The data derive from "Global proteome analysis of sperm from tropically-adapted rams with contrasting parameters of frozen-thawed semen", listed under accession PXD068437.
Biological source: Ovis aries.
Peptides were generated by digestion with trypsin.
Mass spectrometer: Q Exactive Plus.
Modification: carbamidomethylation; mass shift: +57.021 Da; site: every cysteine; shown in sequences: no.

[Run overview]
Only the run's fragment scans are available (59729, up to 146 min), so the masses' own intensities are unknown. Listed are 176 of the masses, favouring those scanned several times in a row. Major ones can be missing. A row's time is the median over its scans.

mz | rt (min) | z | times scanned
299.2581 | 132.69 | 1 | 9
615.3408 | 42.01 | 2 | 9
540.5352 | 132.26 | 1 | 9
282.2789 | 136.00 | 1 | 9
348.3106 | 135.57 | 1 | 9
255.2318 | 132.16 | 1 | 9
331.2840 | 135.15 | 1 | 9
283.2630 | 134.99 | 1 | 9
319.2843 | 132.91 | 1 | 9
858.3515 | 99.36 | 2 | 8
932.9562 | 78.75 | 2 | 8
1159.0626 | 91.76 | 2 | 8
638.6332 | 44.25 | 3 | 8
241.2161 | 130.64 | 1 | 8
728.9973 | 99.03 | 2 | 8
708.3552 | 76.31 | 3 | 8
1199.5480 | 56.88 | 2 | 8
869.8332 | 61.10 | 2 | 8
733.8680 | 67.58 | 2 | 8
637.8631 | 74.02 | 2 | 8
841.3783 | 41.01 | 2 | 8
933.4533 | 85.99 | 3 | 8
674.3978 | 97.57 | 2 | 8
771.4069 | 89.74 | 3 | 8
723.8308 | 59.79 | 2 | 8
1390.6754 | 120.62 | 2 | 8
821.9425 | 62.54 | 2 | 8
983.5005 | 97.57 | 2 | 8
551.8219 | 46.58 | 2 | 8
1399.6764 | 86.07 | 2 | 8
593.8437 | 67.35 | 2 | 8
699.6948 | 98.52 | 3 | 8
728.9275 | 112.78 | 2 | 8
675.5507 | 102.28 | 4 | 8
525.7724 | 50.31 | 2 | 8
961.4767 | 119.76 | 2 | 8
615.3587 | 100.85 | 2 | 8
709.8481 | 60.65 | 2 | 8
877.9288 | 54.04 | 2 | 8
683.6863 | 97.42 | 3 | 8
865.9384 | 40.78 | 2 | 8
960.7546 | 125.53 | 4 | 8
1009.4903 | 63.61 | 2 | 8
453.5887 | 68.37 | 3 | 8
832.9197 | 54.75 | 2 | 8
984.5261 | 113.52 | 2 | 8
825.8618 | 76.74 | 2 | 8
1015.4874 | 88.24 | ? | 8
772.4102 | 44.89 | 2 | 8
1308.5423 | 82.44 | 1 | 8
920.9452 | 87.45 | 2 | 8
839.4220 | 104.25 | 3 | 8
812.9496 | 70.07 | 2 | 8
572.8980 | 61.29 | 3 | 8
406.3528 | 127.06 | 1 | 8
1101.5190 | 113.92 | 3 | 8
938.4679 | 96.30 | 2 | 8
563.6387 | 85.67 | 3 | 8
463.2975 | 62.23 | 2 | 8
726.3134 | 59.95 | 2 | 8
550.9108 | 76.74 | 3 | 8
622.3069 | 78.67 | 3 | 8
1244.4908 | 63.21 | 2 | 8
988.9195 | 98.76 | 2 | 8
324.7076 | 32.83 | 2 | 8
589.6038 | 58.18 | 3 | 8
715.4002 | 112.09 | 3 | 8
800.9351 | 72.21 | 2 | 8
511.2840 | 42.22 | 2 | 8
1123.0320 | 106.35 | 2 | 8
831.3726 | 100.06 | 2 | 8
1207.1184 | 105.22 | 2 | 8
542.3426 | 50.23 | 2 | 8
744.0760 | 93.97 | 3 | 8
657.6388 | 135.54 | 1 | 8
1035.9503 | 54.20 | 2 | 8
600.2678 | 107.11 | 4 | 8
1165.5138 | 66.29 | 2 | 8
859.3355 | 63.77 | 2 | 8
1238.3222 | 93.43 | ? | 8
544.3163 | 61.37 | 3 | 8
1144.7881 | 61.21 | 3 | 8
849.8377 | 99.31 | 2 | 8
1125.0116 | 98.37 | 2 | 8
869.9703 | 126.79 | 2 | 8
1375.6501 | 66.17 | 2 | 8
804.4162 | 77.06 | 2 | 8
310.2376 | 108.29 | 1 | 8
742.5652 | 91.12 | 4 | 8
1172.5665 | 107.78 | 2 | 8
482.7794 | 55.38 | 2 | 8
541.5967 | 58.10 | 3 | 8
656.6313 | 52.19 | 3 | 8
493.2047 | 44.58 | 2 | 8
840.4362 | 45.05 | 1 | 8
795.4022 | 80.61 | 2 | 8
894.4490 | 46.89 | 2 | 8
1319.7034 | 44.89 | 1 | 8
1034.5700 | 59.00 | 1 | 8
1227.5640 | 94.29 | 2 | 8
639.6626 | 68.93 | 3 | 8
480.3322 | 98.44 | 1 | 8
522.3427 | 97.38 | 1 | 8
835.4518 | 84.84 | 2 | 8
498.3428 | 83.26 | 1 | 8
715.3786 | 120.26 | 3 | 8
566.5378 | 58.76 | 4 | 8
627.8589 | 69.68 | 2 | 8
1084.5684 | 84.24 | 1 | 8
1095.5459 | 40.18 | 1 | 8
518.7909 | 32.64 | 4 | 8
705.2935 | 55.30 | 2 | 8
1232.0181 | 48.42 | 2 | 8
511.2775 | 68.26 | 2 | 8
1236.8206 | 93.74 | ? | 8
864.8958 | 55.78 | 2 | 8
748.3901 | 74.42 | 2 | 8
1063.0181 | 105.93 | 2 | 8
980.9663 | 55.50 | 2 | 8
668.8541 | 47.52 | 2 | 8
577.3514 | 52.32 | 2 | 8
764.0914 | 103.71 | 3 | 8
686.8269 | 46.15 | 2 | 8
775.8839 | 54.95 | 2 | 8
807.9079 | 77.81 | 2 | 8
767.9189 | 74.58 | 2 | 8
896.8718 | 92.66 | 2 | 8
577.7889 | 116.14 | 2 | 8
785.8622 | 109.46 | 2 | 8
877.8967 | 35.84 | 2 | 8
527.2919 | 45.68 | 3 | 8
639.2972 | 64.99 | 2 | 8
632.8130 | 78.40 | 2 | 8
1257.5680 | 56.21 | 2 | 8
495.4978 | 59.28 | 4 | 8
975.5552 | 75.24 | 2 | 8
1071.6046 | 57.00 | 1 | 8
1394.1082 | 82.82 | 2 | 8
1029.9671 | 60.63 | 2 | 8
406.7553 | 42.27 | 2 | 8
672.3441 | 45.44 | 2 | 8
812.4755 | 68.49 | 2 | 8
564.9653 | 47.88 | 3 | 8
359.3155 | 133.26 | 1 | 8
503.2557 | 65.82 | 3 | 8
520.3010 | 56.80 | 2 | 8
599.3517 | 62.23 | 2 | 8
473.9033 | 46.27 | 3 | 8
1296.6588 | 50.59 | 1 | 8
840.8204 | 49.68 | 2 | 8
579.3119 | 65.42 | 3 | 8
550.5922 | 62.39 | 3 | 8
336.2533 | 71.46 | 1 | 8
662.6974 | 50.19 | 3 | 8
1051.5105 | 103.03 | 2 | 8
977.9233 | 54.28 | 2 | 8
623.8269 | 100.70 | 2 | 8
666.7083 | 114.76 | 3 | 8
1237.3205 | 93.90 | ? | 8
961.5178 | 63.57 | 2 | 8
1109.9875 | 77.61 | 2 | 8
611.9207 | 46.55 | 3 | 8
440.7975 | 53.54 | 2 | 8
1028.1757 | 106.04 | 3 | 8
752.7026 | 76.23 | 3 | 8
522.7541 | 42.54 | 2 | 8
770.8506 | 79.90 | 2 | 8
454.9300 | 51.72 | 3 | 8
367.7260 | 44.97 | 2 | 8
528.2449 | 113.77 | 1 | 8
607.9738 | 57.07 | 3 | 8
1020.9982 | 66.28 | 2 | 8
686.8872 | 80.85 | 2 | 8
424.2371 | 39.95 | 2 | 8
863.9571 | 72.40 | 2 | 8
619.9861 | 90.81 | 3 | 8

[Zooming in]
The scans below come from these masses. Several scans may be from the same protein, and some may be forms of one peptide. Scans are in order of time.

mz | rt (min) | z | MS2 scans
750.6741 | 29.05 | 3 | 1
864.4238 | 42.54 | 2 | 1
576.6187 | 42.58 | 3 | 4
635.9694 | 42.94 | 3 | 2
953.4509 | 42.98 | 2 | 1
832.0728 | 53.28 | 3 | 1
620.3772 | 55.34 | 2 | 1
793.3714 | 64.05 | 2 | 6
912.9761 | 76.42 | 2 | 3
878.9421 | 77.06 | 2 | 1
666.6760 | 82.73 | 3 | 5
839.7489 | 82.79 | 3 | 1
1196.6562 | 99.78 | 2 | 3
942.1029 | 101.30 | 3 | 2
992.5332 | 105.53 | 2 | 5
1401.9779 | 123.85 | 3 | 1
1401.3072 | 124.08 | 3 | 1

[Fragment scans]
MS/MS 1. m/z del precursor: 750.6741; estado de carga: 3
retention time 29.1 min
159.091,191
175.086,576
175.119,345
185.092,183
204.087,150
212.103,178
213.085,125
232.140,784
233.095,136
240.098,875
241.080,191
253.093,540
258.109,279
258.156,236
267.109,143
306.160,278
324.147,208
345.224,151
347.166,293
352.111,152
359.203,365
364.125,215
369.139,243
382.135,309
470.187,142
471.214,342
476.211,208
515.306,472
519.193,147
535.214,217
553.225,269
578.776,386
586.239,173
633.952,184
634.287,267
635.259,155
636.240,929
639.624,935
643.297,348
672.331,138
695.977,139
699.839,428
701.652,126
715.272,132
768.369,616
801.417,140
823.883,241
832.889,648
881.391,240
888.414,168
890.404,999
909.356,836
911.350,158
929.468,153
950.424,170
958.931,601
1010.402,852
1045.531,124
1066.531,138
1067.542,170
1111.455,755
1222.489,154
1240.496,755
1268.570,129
Peptide matches: unassigned

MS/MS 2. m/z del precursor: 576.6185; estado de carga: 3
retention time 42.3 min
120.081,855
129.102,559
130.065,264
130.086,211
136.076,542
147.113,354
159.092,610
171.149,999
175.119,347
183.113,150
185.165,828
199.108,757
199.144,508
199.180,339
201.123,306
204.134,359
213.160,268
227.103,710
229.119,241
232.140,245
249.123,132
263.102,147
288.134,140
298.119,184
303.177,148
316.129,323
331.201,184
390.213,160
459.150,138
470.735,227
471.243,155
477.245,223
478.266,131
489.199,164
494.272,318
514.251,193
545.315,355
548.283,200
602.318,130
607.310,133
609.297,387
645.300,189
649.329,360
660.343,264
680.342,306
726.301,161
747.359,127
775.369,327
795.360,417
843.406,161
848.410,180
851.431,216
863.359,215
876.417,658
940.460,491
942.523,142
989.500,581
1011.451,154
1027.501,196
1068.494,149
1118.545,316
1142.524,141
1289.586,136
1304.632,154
Peptide matches: {"VLPEFDSPGHTASWGK": "99%"}
Source protein: Uncharacterized protein (HEXB, A0AC11EW02)
Interpreted peaks: 120.081: Imm-F | 129.102: y1-H2O | 130.086: y1-NH3 | 147.113: y1 | 159.092: Imm-W | 185.165: a2 | 204.134: y2 | 213.160: b2 | 390.213: y3 | 470.735: y9++ | 477.245: y4 | 489.199: internal PEFD | 514.251: y10++ | 548.283: y5 | 645.300: y12++ | 649.329: y6 | 843.406: y8 | 940.460: y9 | 1027.501: y10 | 1142.524: y11 | 1289.586: y12

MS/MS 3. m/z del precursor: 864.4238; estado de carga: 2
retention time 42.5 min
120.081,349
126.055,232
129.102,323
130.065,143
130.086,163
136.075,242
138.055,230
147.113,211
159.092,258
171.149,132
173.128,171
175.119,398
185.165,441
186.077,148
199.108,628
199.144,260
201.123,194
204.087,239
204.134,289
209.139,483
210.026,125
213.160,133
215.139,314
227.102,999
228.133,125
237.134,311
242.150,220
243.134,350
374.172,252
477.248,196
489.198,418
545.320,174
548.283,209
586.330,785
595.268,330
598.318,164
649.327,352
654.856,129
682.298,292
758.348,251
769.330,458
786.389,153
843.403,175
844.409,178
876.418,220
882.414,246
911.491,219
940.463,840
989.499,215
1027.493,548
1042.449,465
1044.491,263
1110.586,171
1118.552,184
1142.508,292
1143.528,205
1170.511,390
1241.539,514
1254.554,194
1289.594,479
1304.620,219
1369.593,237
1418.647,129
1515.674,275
Same neutral mass as scan 2, at another charge and at about the same time. The peaks in common include scan 2's y4, y5, y6, y8, y9, y10, y11 and y12.
Peptide matches: {"VLPEFDSPGHTASWGK": "99%"}
Source protein: Uncharacterized protein (HEXB, A0AC11EW02)
Interpreted peaks: 120.081: Imm-F | 129.102: y1-H2O | 130.086: y1-NH3 | 147.113: y1 | 159.092: Imm-W | 185.165: a2 | 204.134: y2 | 213.160: b2 | 374.172: internal PEF | 477.248: y4 | 489.198: internal PEFD | 548.283: y5 | 586.330: b5 | 649.327: y6 | 758.348: y14++ | 786.389: y7 | 843.403: y8 | 844.409: y8 isotope | 940.463: y9 | 1027.493: y10 | 1142.508: y11 | 1289.594: y12 | 1418.647: y13 | 1515.674: y14

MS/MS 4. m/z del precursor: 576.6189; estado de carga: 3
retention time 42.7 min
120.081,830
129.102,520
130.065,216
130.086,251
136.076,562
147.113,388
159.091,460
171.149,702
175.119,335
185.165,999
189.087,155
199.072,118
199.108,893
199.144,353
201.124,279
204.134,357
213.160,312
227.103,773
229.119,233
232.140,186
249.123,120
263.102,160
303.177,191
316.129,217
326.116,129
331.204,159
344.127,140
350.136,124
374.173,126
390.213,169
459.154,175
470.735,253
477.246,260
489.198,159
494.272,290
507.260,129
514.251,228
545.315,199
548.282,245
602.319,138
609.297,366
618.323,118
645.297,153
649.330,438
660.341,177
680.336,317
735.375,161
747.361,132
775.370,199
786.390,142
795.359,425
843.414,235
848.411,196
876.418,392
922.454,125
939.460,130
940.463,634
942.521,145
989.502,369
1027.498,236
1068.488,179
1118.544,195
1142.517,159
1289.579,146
The same precursor as scan 2 and at about the same time. Recurring here: scan 2's y8, y9, y9++, y10, y10++, y11, y12 and y12++.
Peptide matches: {"VLPEFDSPGHTASWGK": "99%"}
Source protein: Uncharacterized protein (HEXB, A0AC11EW02)
Interpreted peaks: 120.081: Imm-F | 129.102: y1-H2O | 130.086: y1-NH3 | 147.113: y1 | 159.091: Imm-W | 185.165: a2 | 204.134: y2 | 213.160: b2 | 350.136: internal FDS | 374.173: internal PEF | 390.213: y3 | 470.735: y9++ | 477.246: y4 | 489.198: internal PEFD | 514.251: y10++ | 548.282: y5 | 645.297: y12++ | 649.330: y6 | 786.390: y7 | 843.414: y8 | 922.454: y9-H2O | 940.463: y9 | 1027.498: y10 | 1142.517: y11 | 1289.579: y12

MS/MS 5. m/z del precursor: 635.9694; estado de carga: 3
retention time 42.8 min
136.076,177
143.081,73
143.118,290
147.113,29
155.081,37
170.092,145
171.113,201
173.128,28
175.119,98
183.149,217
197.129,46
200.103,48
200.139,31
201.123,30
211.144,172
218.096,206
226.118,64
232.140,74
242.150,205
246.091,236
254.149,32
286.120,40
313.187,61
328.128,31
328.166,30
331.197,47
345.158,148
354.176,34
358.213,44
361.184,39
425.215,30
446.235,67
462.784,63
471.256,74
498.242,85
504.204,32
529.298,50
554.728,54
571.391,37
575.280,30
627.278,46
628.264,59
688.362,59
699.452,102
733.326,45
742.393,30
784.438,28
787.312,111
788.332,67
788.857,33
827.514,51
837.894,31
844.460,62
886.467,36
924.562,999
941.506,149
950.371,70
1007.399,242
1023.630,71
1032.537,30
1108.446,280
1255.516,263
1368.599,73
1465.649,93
Peptide matches: {"GIAAQPLFTGYCEHEGR": "99%"}
Source protein: Uncharacterized protein (HEXB, A0AC11EW02)
Interpreted peaks: 136.076: Imm-Y | 143.081: internal AA | 143.118: a2 | 171.113: b2 | 175.119: y1 | 183.149: internal PL-CO | 200.103: internal AQ | 211.144: internal PL | 226.118: internal QP | 232.140: y2 | 242.150: b3 | 313.187: b4 | 358.213: internal PLF | 361.184: y3 | 498.242: y4 | 504.204: y8++ | 554.728: y9++ | 628.264: y10++ | 733.326: y12++ | 787.312: y6 | 950.371: y7 | 1007.399: y8 | 1108.446: y9 | 1255.516: y10 | 1368.599: y11 | 1465.649: y12
Likely co-fragmented peptide: NMVPQQALVIR (2+, m/z 634.86): 246.091: b2 | 345.158: b3 | 571.391: y5 | 699.452: y6 | 827.514: y7 | 924.562: y8 | 1023.630: y9

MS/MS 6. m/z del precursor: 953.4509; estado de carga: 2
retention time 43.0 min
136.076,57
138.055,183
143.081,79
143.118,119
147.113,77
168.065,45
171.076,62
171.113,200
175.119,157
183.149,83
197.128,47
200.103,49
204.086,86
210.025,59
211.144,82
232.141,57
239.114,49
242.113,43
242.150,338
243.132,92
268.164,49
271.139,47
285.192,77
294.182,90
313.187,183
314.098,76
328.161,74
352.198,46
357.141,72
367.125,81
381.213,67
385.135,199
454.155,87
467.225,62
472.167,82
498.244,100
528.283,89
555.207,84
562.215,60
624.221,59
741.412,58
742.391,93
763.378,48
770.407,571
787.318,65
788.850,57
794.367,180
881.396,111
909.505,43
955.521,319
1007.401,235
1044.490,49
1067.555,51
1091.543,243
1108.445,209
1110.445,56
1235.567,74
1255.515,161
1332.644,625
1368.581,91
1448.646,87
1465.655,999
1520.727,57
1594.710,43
Same neutral mass as scan 5, in a different charge state and at about the same time. Recurring here: scan 5's y1, y2, y4, y6, y8, y9, y10 and y12.
Peptide matches: {"GIAAQPLFTGYCEHEGR": "99%"}
Source protein: Uncharacterized protein (HEXB, A0AC11EW02)
Interpreted peaks: 136.076: Imm-Y | 143.118: a2 | 171.113: b2 | 175.119: y1 | 232.141: y2 | 242.150: b3 | 271.139: internal AAQ | 285.192: a4 | 313.187: b4 | 498.244: y4 | 787.318: y6 | 788.850: y13-NH3++ | 1007.401: y8 | 1108.445: y9 | 1255.515: y10 | 1465.655: y12

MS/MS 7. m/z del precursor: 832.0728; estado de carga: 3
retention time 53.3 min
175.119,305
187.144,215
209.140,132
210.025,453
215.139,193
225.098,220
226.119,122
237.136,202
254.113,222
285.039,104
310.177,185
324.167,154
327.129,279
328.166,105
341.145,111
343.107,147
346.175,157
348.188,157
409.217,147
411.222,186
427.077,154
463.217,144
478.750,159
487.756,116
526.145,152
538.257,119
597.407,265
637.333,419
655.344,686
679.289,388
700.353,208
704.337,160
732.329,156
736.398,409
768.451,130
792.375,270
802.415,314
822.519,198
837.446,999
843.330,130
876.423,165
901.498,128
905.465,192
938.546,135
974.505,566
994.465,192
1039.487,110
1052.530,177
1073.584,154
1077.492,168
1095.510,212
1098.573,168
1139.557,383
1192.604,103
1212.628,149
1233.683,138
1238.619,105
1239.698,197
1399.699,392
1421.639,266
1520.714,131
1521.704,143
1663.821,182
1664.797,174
Peptide matches: {"GSYSLSHVYTPNDVHTVVEYAR": "99%"}
Source protein: Uncharacterized protein (HEXB, A0AC11EW02)
Interpreted peaks: 175.119: y1 | 324.167: internal SHV | 327.129: internal PND | 409.217: y3 | 463.217: internal VEYA | 478.750: y8-H2O++ | 487.756: y8++ | 538.257: y4 | 637.333: y5 | 700.353: y12++ | 704.337: a7 | 732.329: b7 | 736.398: y6 | 837.446: y7 | 974.505: y8 | 994.465: b9 | 1073.584: y9 | 1077.492: b10-H2O | 1095.510: b10 | 1399.699: y12 | 1421.639: b13 | 1520.714: b14 | 1521.704: b14 isotope | 1663.821: y14

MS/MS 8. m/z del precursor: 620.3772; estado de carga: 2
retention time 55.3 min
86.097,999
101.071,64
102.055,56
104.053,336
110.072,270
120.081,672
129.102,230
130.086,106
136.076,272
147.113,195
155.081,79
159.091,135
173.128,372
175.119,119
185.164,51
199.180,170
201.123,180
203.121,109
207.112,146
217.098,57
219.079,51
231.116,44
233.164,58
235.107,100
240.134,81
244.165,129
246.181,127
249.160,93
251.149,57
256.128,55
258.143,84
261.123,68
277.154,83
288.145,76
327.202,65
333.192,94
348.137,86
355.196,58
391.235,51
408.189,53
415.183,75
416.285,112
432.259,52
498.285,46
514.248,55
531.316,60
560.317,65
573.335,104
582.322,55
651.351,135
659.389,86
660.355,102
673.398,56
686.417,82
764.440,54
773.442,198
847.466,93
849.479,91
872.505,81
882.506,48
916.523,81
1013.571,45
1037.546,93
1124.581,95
Peptide matches: {"LIPGTVVQVWK": "99%"}
Source protein: Uncharacterized protein (HEXB, A0AC11EW02)
Interpreted peaks: 86.097: Imm-L/I | 101.071: Imm-Q | 129.102: y1-H2O | 130.086: y1-NH3 | 147.113: y1 | 159.091: Imm-W | 199.180: a2 | 240.134: internal GTV-H2O | 256.128: internal PGT | 258.143: internal GTV | 327.202: internal VVQ | 333.192: y2 | 355.196: internal PGTV | 432.259: y3 | 498.285: y9-H2O++ | 560.317: y4 | 582.322: internal PGTVVQ | 659.389: y5 | 916.523: y8 | 1013.571: y9

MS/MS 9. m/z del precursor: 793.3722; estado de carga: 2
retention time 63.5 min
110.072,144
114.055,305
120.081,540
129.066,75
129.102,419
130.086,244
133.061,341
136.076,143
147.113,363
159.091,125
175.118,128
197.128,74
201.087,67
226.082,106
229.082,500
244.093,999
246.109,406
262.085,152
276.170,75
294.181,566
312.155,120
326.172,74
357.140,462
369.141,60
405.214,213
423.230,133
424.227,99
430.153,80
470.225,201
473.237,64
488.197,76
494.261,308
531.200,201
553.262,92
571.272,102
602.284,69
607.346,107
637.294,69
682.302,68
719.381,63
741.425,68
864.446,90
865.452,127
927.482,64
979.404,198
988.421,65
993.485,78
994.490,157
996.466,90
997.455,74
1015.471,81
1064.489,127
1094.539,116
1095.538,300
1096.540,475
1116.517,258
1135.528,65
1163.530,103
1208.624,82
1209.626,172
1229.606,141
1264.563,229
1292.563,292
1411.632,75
Peptide matches: not identified

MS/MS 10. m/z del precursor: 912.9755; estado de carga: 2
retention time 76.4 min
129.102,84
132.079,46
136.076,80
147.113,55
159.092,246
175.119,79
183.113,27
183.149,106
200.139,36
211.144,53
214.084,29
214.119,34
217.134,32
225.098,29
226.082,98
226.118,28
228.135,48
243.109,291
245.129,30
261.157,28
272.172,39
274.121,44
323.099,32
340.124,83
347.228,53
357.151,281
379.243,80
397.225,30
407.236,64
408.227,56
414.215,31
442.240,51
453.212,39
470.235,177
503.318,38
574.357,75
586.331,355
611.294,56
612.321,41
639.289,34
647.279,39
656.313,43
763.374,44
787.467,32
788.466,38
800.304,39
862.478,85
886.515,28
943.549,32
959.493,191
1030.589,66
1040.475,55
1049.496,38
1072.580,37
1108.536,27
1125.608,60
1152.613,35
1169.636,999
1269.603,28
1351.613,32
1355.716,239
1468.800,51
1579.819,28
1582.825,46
Peptide matches: {"NQNLWPLPVSAMTTPR": "99%"}
Source protein: a variant or close relative of Uncharacterized protein (HEXB, A0AC11EW02)
Interpreted peaks: 159.092: Imm-W | 175.119: y1 | 183.149: internal PL-CO | 200.139: internal NL-CO | 211.144: internal PL | 225.098: b2-H2O | 226.082: b2-NH3 | 228.135: internal NL | 243.109: b2 | 272.172: y2 | 340.124: b3-NH3 | 357.151: b3 | 397.225: internal LWP | 414.215: internal NLW | 442.240: a4 | 453.212: b4-NH3 | 470.235: b4 | 639.289: b5-NH3 | 656.313: b5 | 763.374: y7 | 959.493: y9 | 1072.580: y10 | 1152.613: y11-NH3 | 1169.636: y11 | 1355.716: y12 | 1468.800: y13 | 1582.825: y14

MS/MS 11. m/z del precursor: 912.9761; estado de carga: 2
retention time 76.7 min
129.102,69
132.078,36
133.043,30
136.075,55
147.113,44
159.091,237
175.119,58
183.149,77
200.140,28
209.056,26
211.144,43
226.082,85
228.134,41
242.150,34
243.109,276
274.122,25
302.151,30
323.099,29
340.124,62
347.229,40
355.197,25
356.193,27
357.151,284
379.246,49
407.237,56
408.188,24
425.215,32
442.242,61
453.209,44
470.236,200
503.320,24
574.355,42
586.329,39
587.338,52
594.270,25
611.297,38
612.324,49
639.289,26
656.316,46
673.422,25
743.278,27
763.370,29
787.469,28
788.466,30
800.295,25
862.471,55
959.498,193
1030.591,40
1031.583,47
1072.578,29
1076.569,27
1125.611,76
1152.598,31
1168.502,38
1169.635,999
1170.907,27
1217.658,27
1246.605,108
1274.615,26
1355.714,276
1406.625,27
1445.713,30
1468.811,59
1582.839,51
The same precursor as scan 10 and at about the same time. Recurring here: scan 10's b5, y1, y7, y9, y10, y11, y12 and y14.
Peptide matches: {"NQNLWPLPVSAMTTPR": "99%"}
Source protein: a variant or close relative of Uncharacterized protein (HEXB, A0AC11EW02)
Interpreted peaks: 159.091: Imm-W | 175.119: y1 | 183.149: internal PL-CO | 200.140: internal NL-CO | 211.144: internal PL | 226.082: b2-NH3 | 228.134: internal NL | 243.109: b2 | 340.124: b3-NH3 | 355.197: internal PVSA | 356.193: y3-NH3 | 357.151: b3 | 442.242: a4 | 453.209: b4-NH3 | 470.236: b4 | 639.289: b5-NH3 | 656.316: b5 | 763.370: y7 | 959.498: y9 | 1072.578: y10 | 1152.598: y11-NH3 | 1169.635: y11 | 1355.714: y12 | 1582.839: y14

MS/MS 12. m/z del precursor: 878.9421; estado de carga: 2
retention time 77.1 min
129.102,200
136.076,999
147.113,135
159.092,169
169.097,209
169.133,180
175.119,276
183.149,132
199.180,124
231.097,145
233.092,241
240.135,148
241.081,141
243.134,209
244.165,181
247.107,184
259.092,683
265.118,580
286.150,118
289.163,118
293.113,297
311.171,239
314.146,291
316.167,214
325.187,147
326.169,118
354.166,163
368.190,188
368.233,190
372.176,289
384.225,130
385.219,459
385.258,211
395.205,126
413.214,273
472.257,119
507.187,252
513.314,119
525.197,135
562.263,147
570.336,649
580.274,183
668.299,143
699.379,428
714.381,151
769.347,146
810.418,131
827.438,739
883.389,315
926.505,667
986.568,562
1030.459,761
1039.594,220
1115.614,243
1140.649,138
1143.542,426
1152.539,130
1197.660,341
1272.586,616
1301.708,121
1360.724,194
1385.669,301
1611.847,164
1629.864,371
Peptide matches: {"EYYSVEPLNFLGTPK": "90%"}
Source protein: Uncharacterized protein (HEXB, A0AC11EW02)
Interpreted peaks: 129.102: y1-H2O | 136.076: Imm-Y | 147.113: y1 | 244.165: y2 | 265.118: a2 | 293.113: b2 | 325.187: internal PLN | 326.169: internal VEP | 384.225: y4-H2O | 472.257: internal PLNF | 525.197: b4-H2O | 986.568: y9 | 1115.614: y10 | 1197.660: y11-NH3 | 1301.708: y12
Likely co-fragmented peptide: EEIIEIFNTYSENR (2+, m/z 878.92): 175.119: y1 | 259.092: b2 | 289.163: y2 | 372.176: b3 | 668.299: y5 | 769.347: y6 | 883.389: y7 | 1030.459: y8 | 1143.542: y9 | 1272.586: y10 | 1385.669: y11

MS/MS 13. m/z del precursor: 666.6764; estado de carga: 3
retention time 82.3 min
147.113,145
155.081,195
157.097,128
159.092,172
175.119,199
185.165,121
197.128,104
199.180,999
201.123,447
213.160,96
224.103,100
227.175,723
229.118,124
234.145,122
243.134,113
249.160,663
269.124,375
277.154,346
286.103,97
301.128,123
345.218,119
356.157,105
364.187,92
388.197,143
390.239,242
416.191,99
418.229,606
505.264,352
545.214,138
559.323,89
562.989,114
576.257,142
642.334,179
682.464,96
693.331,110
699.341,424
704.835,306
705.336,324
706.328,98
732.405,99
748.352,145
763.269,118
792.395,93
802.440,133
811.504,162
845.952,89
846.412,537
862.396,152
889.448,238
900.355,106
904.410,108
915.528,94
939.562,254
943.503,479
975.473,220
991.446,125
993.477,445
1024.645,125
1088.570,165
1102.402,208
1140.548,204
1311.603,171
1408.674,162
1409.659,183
Peptide matches: {"LLYLSPGNFFFGHSPSSK": "99%"}
Source protein: Uncharacterized protein (HEXB, A0AC11EW02)
Interpreted peaks: 147.113: y1 | 155.081: internal PG | 199.180: a2 | 201.123: internal LS | 227.175: b2 | 234.145: y2 | 249.160: internal LY-CO | 269.124: internal PGN | 277.154: internal LY | 356.157: internal SPGN | 364.187: internal YLS | 390.239: b3 | 416.191: internal PGNF | 418.229: y4 | 505.264: y5 | 699.341: y7 | 704.835: y13++ | 705.336: y13++ isotope | 748.352: y14++ | 846.412: y8 | 975.473: y9-H2O | 993.477: y9 | 1140.548: y10 | 1311.603: y12 | 1408.674: y13

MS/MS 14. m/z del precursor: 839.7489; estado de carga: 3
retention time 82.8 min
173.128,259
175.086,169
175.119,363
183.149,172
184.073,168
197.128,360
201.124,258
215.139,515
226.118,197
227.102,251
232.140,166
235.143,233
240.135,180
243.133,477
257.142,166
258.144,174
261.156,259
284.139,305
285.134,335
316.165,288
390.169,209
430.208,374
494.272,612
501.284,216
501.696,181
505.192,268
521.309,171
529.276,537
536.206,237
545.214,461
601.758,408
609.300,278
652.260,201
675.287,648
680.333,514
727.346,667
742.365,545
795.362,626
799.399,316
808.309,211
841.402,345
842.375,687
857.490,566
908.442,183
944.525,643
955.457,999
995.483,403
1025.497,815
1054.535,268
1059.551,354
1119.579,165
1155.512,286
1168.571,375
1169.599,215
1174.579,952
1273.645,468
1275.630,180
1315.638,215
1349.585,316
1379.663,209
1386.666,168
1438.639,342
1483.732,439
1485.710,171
Peptide matches: {"YKPEYVGEIGWGIPEYDFINK": "90%"}
Source protein: Sperm microtubule inner protein 2 (A0AC11ET14)
Interpreted peaks: 261.156: y2 | 521.309: y4 | 799.399: y6 | 1025.497: y8 | 1379.663: b12

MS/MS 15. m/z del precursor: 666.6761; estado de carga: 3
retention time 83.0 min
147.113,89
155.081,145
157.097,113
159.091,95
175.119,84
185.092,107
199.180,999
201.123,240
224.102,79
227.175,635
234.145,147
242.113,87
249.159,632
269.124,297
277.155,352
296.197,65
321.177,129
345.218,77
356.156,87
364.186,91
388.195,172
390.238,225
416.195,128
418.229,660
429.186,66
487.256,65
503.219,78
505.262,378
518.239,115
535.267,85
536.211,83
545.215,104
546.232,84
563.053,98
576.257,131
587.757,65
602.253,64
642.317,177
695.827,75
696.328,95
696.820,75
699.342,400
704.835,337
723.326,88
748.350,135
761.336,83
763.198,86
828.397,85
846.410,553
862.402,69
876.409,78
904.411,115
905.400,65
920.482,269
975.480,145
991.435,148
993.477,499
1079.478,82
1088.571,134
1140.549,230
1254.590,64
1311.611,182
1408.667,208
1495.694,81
Same precursor as scan 13. Shared peaks include that scan's y7, y8, y9, y10, y12, y13, y13++ and y14++.
Peptide matches: {"LLYLSPGNFFFGHSPSSK": "99%"}
Source protein: Uncharacterized protein (HEXB, A0AC11EW02)
Interpreted peaks: 147.113: y1 | 155.081: internal PG | 157.097: internal SP-CO | 185.092: internal SP | 199.180: a2 | 201.123: internal LS | 224.102: internal SPG-H2O | 227.175: b2 | 234.145: y2 | 242.113: internal SPG | 249.159: internal LY-CO | 269.124: internal PGN | 277.155: internal LY | 321.177: y3 | 356.156: internal SPGN | 364.186: internal YLS | 390.238: b3 | 416.195: internal PGNF | 418.229: y4 | 429.186: internal FGHS | 487.256: y5-H2O | 505.262: y5 | 642.317: y6 | 695.827: y13-H2O++ | 696.328: y13-NH3++ | 699.342: y7 | 704.835: y13++ | 748.350: y14++ | 828.397: y8-H2O | 846.410: y8 | 993.477: y9 | 1140.549: y10 | 1254.590: y11 | 1311.611: y12 | 1408.667: y13 | 1495.694: y14

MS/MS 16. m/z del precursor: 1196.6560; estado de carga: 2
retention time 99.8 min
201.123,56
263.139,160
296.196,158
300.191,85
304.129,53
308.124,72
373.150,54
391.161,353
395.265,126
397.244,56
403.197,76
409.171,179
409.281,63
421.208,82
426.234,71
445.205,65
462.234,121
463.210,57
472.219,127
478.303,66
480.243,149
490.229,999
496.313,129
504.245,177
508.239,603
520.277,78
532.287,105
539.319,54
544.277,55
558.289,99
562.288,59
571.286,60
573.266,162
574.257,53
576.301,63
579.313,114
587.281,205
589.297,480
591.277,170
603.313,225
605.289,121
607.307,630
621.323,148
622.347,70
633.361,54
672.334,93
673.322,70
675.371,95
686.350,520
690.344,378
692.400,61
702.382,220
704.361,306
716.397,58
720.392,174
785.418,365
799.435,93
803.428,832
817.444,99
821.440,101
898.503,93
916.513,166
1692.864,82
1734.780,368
Peptide matches: {"VVTYGMAN[+0.9840]LLTGPKRNLMALAR as its M+2 isotope": "30%", "VVTYGMANLLTGPKRN[+0.9840]LMALAR as its M+2 isotope": "25%"}
Source protein: Synaptic vesicle membrane protein VAT-1 homolog (JEQ12_002706, A0A6P7EIR5), if the peptide is right
Interpreted peaks (best match): 300.191: b3 | 520.277: b5

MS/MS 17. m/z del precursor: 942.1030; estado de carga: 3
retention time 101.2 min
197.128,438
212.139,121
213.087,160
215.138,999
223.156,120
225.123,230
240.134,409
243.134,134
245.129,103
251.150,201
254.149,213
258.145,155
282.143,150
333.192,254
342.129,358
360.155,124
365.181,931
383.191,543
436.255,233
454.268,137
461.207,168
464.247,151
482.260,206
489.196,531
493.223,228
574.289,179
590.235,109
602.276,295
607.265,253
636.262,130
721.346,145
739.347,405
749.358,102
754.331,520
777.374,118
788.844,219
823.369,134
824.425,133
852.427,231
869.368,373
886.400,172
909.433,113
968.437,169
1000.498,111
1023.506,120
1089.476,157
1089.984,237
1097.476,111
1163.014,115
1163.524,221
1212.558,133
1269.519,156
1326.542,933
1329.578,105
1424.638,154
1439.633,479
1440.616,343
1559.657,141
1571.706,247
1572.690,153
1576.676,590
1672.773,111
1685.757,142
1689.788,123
Peptide matches: {"EIGTVFPDEFIHLGGDEVDFNCWK": "99%"}
Source protein: a variant or close relative of Uncharacterized protein (HEXB, A0AC11EW02)
Interpreted peaks: 213.087: internal PD | 215.138: a2 | 223.156: internal IH-CO | 225.123: b2-H2O | 240.134: internal GTV-H2O | 243.134: b2 | 245.129: internal FP | 251.150: internal IH | 258.145: internal GTV | 282.143: b3-H2O | 333.192: y2 | 342.129: internal PDE | 360.155: internal FPD | 383.191: b4-H2O | 482.260: b5-H2O | 489.196: internal FPDE | 493.223: y3 | 590.235: y4-NH3 | 607.265: y4 | 754.331: y5 | 788.844: y13++ | 869.368: y6 | 968.437: y7 | 1089.476: y18++ | 1089.984: y18++ isotope | 1097.476: y8 | 1163.014: y19++ | 1163.524: y19++ isotope | 1212.558: y20++ | 1269.519: y10 | 1326.542: y11 | 1439.633: y12 | 1559.657: y13-NH3 | 1576.676: y13 | 1672.773: y14-NH3 | 1689.788: y14

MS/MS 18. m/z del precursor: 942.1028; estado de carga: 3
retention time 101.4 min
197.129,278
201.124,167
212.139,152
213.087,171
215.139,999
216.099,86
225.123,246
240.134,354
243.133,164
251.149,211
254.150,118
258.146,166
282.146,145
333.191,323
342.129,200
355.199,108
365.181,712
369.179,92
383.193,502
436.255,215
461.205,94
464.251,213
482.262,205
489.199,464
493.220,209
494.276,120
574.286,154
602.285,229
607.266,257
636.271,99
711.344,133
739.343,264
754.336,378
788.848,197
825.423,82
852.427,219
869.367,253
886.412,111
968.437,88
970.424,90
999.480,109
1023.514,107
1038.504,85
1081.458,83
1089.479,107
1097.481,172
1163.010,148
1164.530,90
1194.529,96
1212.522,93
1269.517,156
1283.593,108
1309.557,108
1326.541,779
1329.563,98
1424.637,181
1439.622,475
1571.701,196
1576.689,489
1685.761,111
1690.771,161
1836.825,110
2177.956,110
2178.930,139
Same precursor as scan 17 and at about the same time. Shared peaks include scan 17's y8, y10, y11, y12, y13, y13++, y18++ and y19++.
Peptide matches: {"EIGTVFPDEFIHLGGDEVDFNCWK": "99%"}
Source protein: a variant or close relative of Uncharacterized protein (HEXB, A0AC11EW02)
Interpreted peaks: 201.124: internal TV | 213.087: internal PD | 215.139: a2 | 225.123: b2-H2O | 240.134: internal GTV-H2O | 243.133: b2 | 251.149: internal IH | 258.146: internal GTV | 282.146: b3-H2O | 333.191: y2 | 342.129: internal PDE | 383.193: b4-H2O | 482.262: b5-H2O | 489.199: internal FPDE | 493.220: y3 | 602.285: internal PDEFI | 607.266: y4 | 739.343: internal PDEFIH | 754.336: y5 | 788.848: y13++ | 869.367: y6 | 968.437: y7 | 1089.479: y18++ | 1097.481: y8 | 1163.010: y19++ | 1212.522: y9 | 1269.517: y10 | 1326.541: y11 | 1439.622: y12 | 1576.689: y13 | 1836.825: y15 | 2177.956: y18

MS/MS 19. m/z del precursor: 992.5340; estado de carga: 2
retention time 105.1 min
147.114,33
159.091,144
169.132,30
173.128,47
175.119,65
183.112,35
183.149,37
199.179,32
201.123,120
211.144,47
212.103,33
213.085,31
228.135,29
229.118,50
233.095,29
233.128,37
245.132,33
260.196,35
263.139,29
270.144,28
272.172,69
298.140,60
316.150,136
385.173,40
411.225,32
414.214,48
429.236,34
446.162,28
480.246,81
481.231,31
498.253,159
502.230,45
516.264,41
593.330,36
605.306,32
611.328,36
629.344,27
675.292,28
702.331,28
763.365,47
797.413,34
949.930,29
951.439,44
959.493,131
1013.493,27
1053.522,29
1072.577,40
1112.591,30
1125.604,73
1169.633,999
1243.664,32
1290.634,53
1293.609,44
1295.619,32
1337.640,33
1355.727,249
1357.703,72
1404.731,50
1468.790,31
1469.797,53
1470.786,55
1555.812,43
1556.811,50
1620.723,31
Peptide matches: {"SLDLSLWPLPVSAMTTPR": "99%"}
Source protein: Uncharacterized protein (HEXB, A0AC11EW02)
Interpreted peaks: 159.091: Imm-W | 173.128: a2 | 175.119: y1 | 183.112: b2-H2O | 183.149: internal PL-CO | 201.123: b2 | 211.144: internal PL | 229.118: internal LD | 233.095: internal MT | 272.172: y2 | 298.140: b3-H2O | 316.150: b3 | 411.225: b4-H2O | 429.236: b4 | 480.246: y9++ | 498.253: b5-H2O | 516.264: b5 | 605.306: y5 | 611.328: b6-H2O | 629.344: b6 | 763.365: y7 | 797.413: b7-H2O | 959.493: y9 | 1072.577: y10 | 1169.633: y11 | 1355.727: y12 | 1468.790: y13 | 1469.797: y13 isotope | 1555.812: y14 | 1556.811: y14 isotope

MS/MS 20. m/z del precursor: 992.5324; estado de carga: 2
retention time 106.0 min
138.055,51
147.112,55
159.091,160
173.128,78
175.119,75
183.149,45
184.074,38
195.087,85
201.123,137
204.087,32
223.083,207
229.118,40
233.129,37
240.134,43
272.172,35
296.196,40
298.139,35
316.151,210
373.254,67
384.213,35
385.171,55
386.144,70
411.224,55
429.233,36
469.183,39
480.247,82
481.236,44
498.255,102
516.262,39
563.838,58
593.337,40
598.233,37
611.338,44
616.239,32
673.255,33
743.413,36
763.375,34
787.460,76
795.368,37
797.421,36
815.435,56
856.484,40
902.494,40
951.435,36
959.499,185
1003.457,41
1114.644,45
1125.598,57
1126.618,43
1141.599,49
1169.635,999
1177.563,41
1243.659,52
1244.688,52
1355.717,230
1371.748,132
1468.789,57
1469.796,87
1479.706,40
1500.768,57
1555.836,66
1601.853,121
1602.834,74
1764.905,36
The same precursor as scan 19. The peaks in common include scan 19's y2, y7, y9, y9++, y11, y12, y13 and y14.
Peptide matches: {"SLDLSLWPLPVSAMTTPR": "99%"}
Source protein: Uncharacterized protein (HEXB, A0AC11EW02)
Interpreted peaks: 159.091: Imm-W | 173.128: a2 | 175.119: y1 | 201.123: b2 | 229.118: internal LD | 272.172: y2 | 298.139: b3-H2O | 316.151: b3 | 411.224: b4-H2O | 429.233: b4 | 480.247: y9++ | 498.255: b5-H2O | 516.262: b5 | 611.338: b6-H2O | 763.375: y7 | 797.421: b7-H2O | 815.435: b7 | 959.499: y9 | 1169.635: y11 | 1355.717: y12 | 1468.789: y13 | 1469.796: y13 isotope | 1555.836: y14

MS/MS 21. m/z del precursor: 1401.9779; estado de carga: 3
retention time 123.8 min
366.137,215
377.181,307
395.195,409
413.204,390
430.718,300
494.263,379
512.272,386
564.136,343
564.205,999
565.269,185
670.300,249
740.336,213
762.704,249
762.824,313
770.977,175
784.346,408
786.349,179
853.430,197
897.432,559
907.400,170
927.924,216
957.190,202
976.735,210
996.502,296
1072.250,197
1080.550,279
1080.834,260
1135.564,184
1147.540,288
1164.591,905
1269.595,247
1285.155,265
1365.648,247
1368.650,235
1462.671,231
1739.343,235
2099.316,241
Peptide matches: {"EISTVFPDEFIHLGGDEVDFNCWESNPAVLNFMMNK as its M+2 isotope": "60%"}
Source protein: Uncharacterized protein (HEXB, A0AC11EW02), if the peptide is right
Interpreted peaks: 413.204: b4-H2O | 512.272: b5-H2O | 670.300: y5 | 784.346: y6 | 897.432: y7 | 996.502: y8 | 1147.540: b10-H2O | 1164.591: y10 | 1365.648: y12 | 1462.671: y25++

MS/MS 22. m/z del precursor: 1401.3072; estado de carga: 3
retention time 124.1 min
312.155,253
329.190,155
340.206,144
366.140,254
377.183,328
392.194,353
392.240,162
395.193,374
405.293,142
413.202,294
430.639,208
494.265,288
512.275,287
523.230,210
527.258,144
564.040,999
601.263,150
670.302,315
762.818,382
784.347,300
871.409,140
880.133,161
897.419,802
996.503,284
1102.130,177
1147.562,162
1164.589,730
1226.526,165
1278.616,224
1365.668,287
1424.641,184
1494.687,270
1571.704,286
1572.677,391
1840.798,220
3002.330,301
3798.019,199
Peptide matches: {"EISTVFPDEFIHLGGDEVDFNCWESNPAVLNFMMNK": "90%"}
Source protein: Uncharacterized protein (HEXB, A0AC11EW02)
Interpreted peaks: 312.155: b3-H2O | 392.194: y3 | 413.202: b4-H2O | 512.275: b5-H2O | 523.230: y4 | 527.258: internal EFIH | 670.302: y5 | 784.347: y6 | 871.409: b8-H2O | 897.419: y7 | 996.503: y8 | 1147.562: y10-NH3 | 1164.589: y10 | 1278.616: b11 | 1365.668: y12 | 1494.687: y13 | 1840.798: y15

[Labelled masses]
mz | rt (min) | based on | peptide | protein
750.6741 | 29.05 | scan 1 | unknown | -
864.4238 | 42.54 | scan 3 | VLPEFDSPGHTASWGK | HEXB
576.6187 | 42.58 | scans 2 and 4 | VLPEFDSPGHTASWGK | HEXB
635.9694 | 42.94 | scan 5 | GIAAQPLFTGYCEHEGR | HEXB
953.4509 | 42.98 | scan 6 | GIAAQPLFTGYCEHEGR | HEXB
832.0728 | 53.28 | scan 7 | GSYSLSHVYTPNDVHTVVEYAR | HEXB
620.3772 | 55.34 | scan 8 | LIPGTVVQVWK | HEXB
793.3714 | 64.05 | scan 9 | unknown | -
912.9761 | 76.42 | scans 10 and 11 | NQNLWPLPVSAMTTPR | a variant or close relative of HEXB
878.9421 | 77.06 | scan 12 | EYYSVEPLNFLGTPK | HEXB
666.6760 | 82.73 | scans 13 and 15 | LLYLSPGNFFFGHSPSSK | HEXB
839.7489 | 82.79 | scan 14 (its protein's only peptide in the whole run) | YKPEYVGEIGWGIPEYDFINK | Sperm microtubule inner protein 2 (A0AC11ET14) (rests on one peptide)
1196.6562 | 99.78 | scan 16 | VVTYGMAN[+0.9840]LLTGPKRNLMALAR as its M+2 isotope (only a guess) | Synaptic vesicle membrane protein VAT-1 homolog (A0A6P7EIR5), if the peptide is right
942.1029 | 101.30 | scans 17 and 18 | EIGTVFPDEFIHLGGDEVDFNCWK | a variant or close relative of HEXB
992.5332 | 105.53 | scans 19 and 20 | SLDLSLWPLPVSAMTTPR | HEXB
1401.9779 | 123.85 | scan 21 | EISTVFPDEFIHLGGDEVDFNCWESNPAVLNFMMNK as its M+2 isotope (uncertain) | HEXB, if the peptide is right
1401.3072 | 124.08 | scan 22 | EISTVFPDEFIHLGGDEVDFNCWESNPAVLNFMMNK | HEXB

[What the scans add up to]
- Scans 2, 3, 4, 5, 6, 7, 8, 10, 11, 12, 13, 15, 17, 18, 19, 20 and 22: 10 peptides of Uncharacterized protein (HEXB, A0AC11EW02) or of its close relatives. Scan 21 may belong here too.